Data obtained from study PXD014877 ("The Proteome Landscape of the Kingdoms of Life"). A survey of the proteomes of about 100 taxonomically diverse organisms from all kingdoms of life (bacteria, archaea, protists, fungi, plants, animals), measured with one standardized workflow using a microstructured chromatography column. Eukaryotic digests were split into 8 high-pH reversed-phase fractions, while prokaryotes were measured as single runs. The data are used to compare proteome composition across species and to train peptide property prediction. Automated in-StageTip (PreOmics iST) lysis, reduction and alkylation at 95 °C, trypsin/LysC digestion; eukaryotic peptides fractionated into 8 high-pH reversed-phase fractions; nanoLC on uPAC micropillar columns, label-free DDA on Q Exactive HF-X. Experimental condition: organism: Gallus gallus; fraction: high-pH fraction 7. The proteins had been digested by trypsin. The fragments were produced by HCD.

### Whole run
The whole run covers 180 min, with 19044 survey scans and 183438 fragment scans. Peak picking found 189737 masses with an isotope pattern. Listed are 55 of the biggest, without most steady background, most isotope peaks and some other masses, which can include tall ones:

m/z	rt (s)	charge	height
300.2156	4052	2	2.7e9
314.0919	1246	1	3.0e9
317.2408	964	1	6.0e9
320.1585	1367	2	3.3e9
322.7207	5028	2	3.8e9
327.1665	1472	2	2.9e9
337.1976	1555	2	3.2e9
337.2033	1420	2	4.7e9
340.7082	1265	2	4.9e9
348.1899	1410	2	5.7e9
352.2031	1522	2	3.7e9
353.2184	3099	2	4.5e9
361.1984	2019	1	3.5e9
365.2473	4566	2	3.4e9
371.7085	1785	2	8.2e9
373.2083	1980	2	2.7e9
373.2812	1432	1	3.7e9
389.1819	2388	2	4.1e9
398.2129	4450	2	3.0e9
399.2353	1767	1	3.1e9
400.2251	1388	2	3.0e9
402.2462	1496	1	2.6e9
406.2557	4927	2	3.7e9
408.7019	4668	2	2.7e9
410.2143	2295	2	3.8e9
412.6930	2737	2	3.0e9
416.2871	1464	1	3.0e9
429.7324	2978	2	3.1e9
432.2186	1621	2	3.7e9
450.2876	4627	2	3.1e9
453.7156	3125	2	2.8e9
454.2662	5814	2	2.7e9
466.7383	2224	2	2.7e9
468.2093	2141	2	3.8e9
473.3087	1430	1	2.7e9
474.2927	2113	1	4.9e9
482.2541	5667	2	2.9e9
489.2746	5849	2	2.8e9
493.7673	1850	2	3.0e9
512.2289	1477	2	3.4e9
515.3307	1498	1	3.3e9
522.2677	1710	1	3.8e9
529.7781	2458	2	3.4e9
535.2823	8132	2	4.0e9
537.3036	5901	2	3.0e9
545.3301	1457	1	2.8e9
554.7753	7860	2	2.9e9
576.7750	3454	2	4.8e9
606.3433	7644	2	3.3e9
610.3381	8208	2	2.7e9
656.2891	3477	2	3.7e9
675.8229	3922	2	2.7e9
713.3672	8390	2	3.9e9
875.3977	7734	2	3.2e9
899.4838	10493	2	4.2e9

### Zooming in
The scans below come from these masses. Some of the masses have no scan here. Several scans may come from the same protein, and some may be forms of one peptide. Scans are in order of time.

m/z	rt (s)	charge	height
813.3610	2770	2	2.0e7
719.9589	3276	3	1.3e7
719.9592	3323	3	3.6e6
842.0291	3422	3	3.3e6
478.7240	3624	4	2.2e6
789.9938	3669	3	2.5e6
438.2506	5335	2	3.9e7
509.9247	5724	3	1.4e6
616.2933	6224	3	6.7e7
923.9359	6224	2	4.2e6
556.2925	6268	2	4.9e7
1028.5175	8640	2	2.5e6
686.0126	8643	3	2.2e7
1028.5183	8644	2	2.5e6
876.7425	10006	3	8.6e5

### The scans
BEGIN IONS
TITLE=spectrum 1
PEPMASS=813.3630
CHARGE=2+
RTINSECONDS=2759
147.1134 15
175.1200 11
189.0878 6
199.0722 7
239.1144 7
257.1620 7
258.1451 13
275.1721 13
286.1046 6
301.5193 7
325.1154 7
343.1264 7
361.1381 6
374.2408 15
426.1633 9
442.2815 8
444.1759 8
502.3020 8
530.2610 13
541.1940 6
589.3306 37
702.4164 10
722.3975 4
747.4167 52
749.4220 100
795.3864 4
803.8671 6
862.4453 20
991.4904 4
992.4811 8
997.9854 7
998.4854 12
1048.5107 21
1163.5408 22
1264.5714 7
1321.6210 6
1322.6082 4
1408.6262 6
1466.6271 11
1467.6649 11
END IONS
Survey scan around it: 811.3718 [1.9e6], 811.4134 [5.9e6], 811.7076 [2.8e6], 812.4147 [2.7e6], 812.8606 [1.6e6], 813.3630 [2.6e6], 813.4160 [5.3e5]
Identified fragments: 147.1134: y1+, 275.1721: y2+, 374.2408: y3+, 502.3020: y4+, 589.3306: y5+, 702.4164: y6+, 862.4453: y7+, 991.4904: y8+, 1048.5107: y9+, 1163.5408: y10+, 1321.6210: y12+, 1408.6262: y13+, 361.1381: b4+, 257.1620: y2-H2O+, 258.1451: y2-NH3+, 199.0722: b2-H2O+, 286.1046: b3-H2O+, 343.1264: b4-H2O+, 444.1759: b5-H2O+, 189.0878: a2+
Putative peptide: ESSGTDGEC[Carbamidomethyl]ISQVQK isolated at M+1 (high)
Protein: Origin recognition complex subunit 4 (ORC4, A0A8V0Y2D5)

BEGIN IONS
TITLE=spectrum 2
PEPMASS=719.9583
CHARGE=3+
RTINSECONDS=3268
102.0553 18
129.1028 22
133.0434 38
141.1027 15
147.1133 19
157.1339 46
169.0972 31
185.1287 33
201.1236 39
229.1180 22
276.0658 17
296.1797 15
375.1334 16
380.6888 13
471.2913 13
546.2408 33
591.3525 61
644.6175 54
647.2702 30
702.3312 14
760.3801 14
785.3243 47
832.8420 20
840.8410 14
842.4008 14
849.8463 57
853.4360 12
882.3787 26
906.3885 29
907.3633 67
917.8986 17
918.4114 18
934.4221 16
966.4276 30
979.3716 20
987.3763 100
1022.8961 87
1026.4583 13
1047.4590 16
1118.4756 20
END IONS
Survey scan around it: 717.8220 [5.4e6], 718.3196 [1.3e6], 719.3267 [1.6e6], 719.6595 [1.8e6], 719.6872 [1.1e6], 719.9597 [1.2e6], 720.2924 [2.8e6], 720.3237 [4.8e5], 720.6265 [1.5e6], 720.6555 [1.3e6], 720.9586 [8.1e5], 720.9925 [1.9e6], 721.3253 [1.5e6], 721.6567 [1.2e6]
Identified fragments: 380.6888: y7++, 546.2408: y10++, 647.2702: y12++, 785.3243: y14++, 849.8463: y15++, 907.3633: y16++, 987.3763: y17++, 1022.8961: y18++, 185.1287: b2+, 840.8410: y15-H2O++, 157.1339: a2+, 276.0658: int(C[Carbamidomethyl]D), 102.0553: E immonium, 133.0434: C(cam) immonium
Putative peptide: IAC[Carbamidomethyl]DEEFSDSEDEGEGGRR (fairly high)
Protein: Histone deacetylase 2 (HDAC2, P56519)

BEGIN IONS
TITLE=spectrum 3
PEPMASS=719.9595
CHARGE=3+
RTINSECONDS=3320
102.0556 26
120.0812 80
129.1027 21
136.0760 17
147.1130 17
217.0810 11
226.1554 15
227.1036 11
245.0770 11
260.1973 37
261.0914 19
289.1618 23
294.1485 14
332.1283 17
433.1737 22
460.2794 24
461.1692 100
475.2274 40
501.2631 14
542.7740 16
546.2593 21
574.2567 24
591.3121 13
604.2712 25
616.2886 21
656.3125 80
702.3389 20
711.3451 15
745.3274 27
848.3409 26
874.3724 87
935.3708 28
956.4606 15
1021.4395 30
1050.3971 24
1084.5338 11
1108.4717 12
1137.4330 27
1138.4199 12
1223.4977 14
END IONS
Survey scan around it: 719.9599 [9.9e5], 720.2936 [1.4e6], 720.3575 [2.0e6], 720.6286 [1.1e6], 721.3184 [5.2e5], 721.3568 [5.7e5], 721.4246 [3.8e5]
Identified fragments: 289.1618: y3+, 475.2274: y5+, 604.2712: y6+, 848.3409: y8+, 935.3708: y9+, 1050.3971: y10+, 1137.4330: y11+, 501.2631: b4+, 616.2886: b5+, 745.3274: b6+, 874.3724: b7+, 1021.4395: b8+, 1108.4717: b9+, 1223.4977: b10+, 217.0810: int(SE), 245.0770: int(DE), 102.0556: E immonium, 120.0812: F immonium
Putative peptide: RIAC[Carbamidomethyl]DEEFSDSEDEGEGGR (high)
Protein: Histone deacetylase 2 (HDAC2, P56519)

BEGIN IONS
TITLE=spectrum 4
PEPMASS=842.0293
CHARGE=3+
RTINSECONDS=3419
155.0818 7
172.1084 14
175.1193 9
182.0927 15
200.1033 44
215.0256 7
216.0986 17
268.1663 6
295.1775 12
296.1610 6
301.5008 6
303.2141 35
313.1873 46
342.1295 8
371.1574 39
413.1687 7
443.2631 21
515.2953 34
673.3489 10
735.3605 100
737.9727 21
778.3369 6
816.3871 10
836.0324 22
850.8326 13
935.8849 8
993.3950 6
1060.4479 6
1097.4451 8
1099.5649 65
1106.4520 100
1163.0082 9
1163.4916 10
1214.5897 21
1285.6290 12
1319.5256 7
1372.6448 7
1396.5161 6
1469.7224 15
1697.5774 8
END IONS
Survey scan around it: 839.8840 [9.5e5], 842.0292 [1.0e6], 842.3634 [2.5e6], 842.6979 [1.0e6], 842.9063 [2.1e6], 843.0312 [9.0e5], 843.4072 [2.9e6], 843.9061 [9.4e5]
Identified fragments: 175.1193: y1+, 303.2141: y2+, 515.2953: y4+, 816.3871: y7+, 1060.4479: y9+, 1319.5256: y12+, 850.8326: y15++, 935.8849: y17++, 993.3950: y18++, 1106.4520: y20++, 737.9727: y20+++, 1163.0082: y21++, 200.1033: b2+, 313.1873: b3+, 1097.4451: y20-H2O++, 182.0927: b2-H2O+, 295.1775: b3-H2O+, 296.1610: b3-NH3+, 172.1084: a2+, 836.0324: p-H2O+++, 342.1295: int(PED), 413.1687: int(PEDA)
Putative peptide: QAIPEDAVHEDSGDEDGEDPDKR (high)
Protein: Histone deacetylase 2 (HDAC2, P56519)

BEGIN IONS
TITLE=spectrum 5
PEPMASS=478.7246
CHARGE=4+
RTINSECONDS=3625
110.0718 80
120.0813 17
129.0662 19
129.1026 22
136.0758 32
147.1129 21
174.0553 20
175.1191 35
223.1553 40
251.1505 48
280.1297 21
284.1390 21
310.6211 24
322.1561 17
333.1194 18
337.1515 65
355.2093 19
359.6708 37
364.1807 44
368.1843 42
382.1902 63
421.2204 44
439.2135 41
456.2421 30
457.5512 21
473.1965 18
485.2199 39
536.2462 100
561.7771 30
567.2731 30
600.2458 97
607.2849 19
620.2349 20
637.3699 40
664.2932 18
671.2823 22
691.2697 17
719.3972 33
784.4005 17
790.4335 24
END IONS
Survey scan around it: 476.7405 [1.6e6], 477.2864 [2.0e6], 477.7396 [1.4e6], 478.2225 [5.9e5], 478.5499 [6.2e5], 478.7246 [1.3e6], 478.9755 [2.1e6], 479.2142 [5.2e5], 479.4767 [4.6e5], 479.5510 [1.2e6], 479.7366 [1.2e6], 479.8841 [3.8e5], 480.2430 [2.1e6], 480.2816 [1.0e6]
Identified fragments: 147.1129: y1+, 355.2093: y3+, 719.3972: y7+, 790.4335: y8+, 561.7771: y10++, 473.1965: b4+, 620.2349: b5+, 691.2697: b6+, 129.1026: y1-H2O+, 110.0718: H immonium
Putative peptide: QQTDM[Oxidation]AVNW[Dioxidation]AGGLHHAK (fairly high)
Protein: Histone deacetylase 2 (HDAC2, P56519)

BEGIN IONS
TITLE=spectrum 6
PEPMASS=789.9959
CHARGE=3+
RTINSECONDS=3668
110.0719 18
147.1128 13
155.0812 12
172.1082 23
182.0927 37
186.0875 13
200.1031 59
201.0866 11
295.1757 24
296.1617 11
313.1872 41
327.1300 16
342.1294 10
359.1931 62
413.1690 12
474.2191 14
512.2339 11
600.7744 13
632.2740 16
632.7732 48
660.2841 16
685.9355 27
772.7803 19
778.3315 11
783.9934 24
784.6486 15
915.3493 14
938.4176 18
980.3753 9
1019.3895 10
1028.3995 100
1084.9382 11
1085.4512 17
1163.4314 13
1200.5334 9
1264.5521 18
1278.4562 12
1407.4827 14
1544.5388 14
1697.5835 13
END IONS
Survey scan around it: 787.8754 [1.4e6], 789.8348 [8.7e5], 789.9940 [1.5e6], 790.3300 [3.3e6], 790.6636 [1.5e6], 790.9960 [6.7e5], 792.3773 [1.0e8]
Compared with scan 4, this peptide measures about 156.10 Da lighter. The peaks in common include scan 4's b2+ and b3+. Moved by the same mass, divided by the ion's charge: scan 4's y2+ to 147.1128 (y1+ here), y4+ to 359.1931 (y3+ here), y7+ to 660.2841 (y6+ here), y12+ to 1163.4314 (y11+ here), y15++ to 772.7803 (y14++ here).
Identified fragments: 147.1128: y1+, 359.1931: y3+, 474.2191: y4+, 660.2841: y6+, 1019.3895: y9+, 1163.4314: y11+, 1278.4562: y12+, 772.7803: y14++, 915.3493: y17++, 1028.3995: y19++, 685.9355: y19+++, 1084.9382: y20++, 200.1031: b2+, 313.1872: b3+, 182.0927: b2-H2O+, 295.1757: b3-H2O+, 296.1617: b3-NH3+, 172.1082: a2+, 783.9934: p-H2O+++, 342.1294: int(PED), 413.1690: int(PEDA), 512.2339: int(PEDAV), 110.0719: H immonium
Putative peptide: QAIPEDAVHEDSGDEDGEDPDK (high)
Protein: Histone deacetylase 2 (HDAC2, P56519)

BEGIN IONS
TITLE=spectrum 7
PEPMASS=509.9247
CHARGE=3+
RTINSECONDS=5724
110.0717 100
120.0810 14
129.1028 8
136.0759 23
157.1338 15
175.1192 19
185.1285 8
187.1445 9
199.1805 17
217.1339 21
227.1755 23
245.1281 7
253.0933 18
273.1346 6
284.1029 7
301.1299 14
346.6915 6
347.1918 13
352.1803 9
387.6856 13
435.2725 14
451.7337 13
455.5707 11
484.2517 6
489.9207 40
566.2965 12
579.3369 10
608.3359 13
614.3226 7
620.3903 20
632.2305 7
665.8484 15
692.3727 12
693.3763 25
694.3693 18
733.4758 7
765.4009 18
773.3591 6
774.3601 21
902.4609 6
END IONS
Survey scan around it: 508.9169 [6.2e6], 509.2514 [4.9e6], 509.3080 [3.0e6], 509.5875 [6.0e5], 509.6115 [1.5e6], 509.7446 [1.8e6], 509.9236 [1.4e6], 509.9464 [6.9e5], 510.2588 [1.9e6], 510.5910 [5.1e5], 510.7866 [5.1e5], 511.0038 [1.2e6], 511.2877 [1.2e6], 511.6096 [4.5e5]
Identified fragments: 175.1192: y1+, 435.2725: y3+, 620.3903: y4+, 733.4758: y5+, 614.3226: y9++, 455.5707: y10+++, 301.1299: b2+, 632.2305: b5+, 273.1346: a2+, 110.0717: H immonium, 120.0810: F immonium, 136.0759: Y immonium
Putative peptide: YHSDEYIK[Carbamidomethyl]FLR (fairly high)
Protein: Histone deacetylase 2 (HDAC2, P56519)

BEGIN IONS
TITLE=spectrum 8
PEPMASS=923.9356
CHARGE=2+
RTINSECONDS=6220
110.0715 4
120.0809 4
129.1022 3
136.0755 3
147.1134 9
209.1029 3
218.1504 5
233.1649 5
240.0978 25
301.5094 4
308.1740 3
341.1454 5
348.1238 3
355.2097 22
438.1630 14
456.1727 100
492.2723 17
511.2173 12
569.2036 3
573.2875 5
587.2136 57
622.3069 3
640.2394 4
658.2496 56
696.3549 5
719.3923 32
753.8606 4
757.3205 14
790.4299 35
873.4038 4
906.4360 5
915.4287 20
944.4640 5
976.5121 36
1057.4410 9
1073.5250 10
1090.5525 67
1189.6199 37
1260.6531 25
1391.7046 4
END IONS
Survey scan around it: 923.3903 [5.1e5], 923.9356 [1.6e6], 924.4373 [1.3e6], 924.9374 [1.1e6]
Against scan 5, the neutral mass is about 65.01 Da lighter. The peaks in common include that scan's y1+, y3+, y7+ and y8+.
Identified fragments: 147.1134: y1+, 218.1504: y2+, 355.2097: y3+, 492.2723: y4+, 719.3923: y7+, 790.4299: y8+, 976.5121: y9+, 1090.5525: y10+, 1189.6199: y11+, 1260.6531: y12+, 1391.7046: y13+, 696.3549: y13++, 753.8606: y14++, 240.0978: b2+, 341.1454: b3+, 456.1727: b4+, 587.2136: b5+, 658.2496: b6+, 757.3205: b7+, 1057.4410: b9+, 129.1022: y1-H2O+, 1073.5250: y10-NH3+, 438.1630: b4-H2O+, 569.2036: b5-H2O+, 640.2394: b6-H2O+, 915.4287: p-NH3++, 209.1029: int(HA), 308.1740: int(GLH), 348.1238: int(TDM), 110.0715: H immonium
Putative peptide: [Gln->pyro-Glu]-QQTDMAVNWAGGLHHAK (high)
Protein: Histone deacetylase 2 (HDAC2, P56519)

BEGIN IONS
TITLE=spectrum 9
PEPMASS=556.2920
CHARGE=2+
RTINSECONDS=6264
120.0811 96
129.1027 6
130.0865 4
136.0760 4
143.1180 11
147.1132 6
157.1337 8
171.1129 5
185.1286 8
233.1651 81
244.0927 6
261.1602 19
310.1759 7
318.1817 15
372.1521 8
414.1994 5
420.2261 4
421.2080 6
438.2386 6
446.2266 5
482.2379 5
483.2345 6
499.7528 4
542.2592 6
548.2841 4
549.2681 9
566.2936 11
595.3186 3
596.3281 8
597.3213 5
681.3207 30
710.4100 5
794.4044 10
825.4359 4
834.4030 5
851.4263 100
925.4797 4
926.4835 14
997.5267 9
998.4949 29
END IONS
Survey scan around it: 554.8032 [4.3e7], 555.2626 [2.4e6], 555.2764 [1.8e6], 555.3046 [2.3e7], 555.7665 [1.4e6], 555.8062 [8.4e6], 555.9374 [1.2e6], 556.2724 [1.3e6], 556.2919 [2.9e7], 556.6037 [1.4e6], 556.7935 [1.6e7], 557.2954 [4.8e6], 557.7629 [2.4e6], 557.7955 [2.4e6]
Identified fragments: 147.1132: y1+, 310.1759: y2+, 438.2386: y3+, 566.2936: y4+, 681.3207: y5+, 794.4044: y6+, 851.4263: y7+, 998.4949: y8+, 499.7528: y8++, 261.1602: b2+, 318.1817: b3+, 129.1027: y1-H2O+, 130.0865: y1-NH3+, 420.2261: y3-H2O+, 421.2080: y3-NH3+, 548.2841: y4-H2O+, 549.2681: y4-NH3+, 834.4030: y7-NH3+, 233.1651: a2+, 143.1180: int(GI-CO), 171.1129: int(GI), 244.0927: int(DQ), 372.1521: int(DQQ), 414.1994: int(GIDQ), 120.0811: F immonium, 136.0760: Y immonium
Putative peptide: LFGIDQQYK (high)
Protein: Origin recognition complex subunit 4 (ORC4, A0A8V0Y2D5)

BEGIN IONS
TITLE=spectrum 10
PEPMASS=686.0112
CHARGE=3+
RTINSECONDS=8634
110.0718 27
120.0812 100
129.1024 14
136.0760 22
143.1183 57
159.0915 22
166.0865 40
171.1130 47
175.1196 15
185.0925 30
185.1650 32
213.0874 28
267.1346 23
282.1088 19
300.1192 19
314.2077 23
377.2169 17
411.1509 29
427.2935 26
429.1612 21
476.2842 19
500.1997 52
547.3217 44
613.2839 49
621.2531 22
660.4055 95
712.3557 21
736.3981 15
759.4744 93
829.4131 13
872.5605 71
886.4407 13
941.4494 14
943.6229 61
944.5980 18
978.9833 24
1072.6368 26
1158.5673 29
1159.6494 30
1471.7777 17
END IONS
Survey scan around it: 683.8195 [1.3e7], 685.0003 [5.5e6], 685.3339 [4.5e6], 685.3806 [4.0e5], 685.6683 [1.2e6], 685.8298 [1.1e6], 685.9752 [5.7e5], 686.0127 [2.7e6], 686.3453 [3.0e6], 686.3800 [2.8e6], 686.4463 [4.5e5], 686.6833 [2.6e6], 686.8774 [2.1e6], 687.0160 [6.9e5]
Identified fragments: 166.0865: y1+, 267.1346: y2+, 1471.7777: y13+, 886.4407: y16++, 978.9833: y18++, 171.1130: b2+, 143.1183: a2+, 110.0718: H immonium, 120.0812: F immonium
Putative peptide: VANDNAPEHALRPGFLSTF (fairly high)
Protein: Ragulator complex protein LAMTOR3 (LAMTOR3, Q5ZIP2)

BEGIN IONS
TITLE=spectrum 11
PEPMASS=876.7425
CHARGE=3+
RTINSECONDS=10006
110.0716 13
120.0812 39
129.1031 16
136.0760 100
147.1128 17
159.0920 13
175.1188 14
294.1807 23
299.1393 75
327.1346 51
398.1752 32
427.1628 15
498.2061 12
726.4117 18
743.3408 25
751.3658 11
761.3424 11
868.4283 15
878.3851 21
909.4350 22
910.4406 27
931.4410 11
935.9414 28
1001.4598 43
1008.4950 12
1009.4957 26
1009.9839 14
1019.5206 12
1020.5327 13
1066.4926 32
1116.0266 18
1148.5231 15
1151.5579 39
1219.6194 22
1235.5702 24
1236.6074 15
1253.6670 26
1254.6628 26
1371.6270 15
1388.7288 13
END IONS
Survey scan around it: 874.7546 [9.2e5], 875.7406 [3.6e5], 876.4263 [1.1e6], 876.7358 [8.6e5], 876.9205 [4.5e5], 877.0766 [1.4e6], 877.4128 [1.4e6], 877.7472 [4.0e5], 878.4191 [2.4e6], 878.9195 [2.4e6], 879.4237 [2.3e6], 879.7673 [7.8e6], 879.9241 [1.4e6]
Identified fragments: 147.1128: y1+, 294.1807: y2+, 1371.6270: y12+, 935.9414: y16++, 1066.4926: y18++, 1116.0266: y19++, 1151.5579: y20++, 327.1346: b2+, 398.1752: b3+, 129.1031: y1-H2O+, 299.1393: a2+, 120.0812: F immonium, 136.0760: Y immonium
Putative peptide: YYAVNFPMRDGIDDESYGQIFK (fairly high)
Protein: Histone deacetylase 2 (HDAC2, P56519)

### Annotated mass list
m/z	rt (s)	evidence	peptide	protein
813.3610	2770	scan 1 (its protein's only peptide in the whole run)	ESSGTDGEC[Carbamidomethyl]ISQVQK isolated at M+1	ORC4 (rests on one peptide)
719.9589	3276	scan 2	IAC[Carbamidomethyl]DEEFSDSEDEGEGGRR	HDAC2
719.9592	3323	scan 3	RIAC[Carbamidomethyl]DEEFSDSEDEGEGGR	HDAC2
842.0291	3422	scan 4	QAIPEDAVHEDSGDEDGEDPDKR	HDAC2
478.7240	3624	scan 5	QQTDM[Oxidation]AVNW[Dioxidation]AGGLHHAK	HDAC2
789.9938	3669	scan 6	QAIPEDAVHEDSGDEDGEDPDK	HDAC2
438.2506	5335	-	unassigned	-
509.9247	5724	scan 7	YHSDEYIK[Carbamidomethyl]FLR	HDAC2
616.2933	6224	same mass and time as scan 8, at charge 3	[Gln->pyro-Glu]-QQTDMAVNWAGGLHHAK	HDAC2
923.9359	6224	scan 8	[Gln->pyro-Glu]-QQTDMAVNWAGGLHHAK	HDAC2
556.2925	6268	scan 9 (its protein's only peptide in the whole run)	LFGIDQQYK	ORC4 (rests on one peptide)
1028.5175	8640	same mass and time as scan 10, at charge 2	VANDNAPEHALRPGFLSTF	LAMTOR3
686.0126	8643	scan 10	VANDNAPEHALRPGFLSTF	LAMTOR3
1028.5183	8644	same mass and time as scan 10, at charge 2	VANDNAPEHALRPGFLSTF	LAMTOR3
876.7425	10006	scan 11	YYAVNFPMRDGIDDESYGQIFK	HDAC2

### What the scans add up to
- Scans 1 and 9: 2 peptides of Origin recognition complex subunit 4 (ORC4, A0A8V0Y2D5). These scans cover residues 67-81 and 96-104 of its 495 residues.
- Scans 2, 3, 4, 5, 6, 7, 8 and 11: 7 peptides of Histone deacetylase 2 (HDAC2, P56519). These scans cover residues 68-78, 128-144, 222-243, 383-405 and 414-433 of its 488 residues.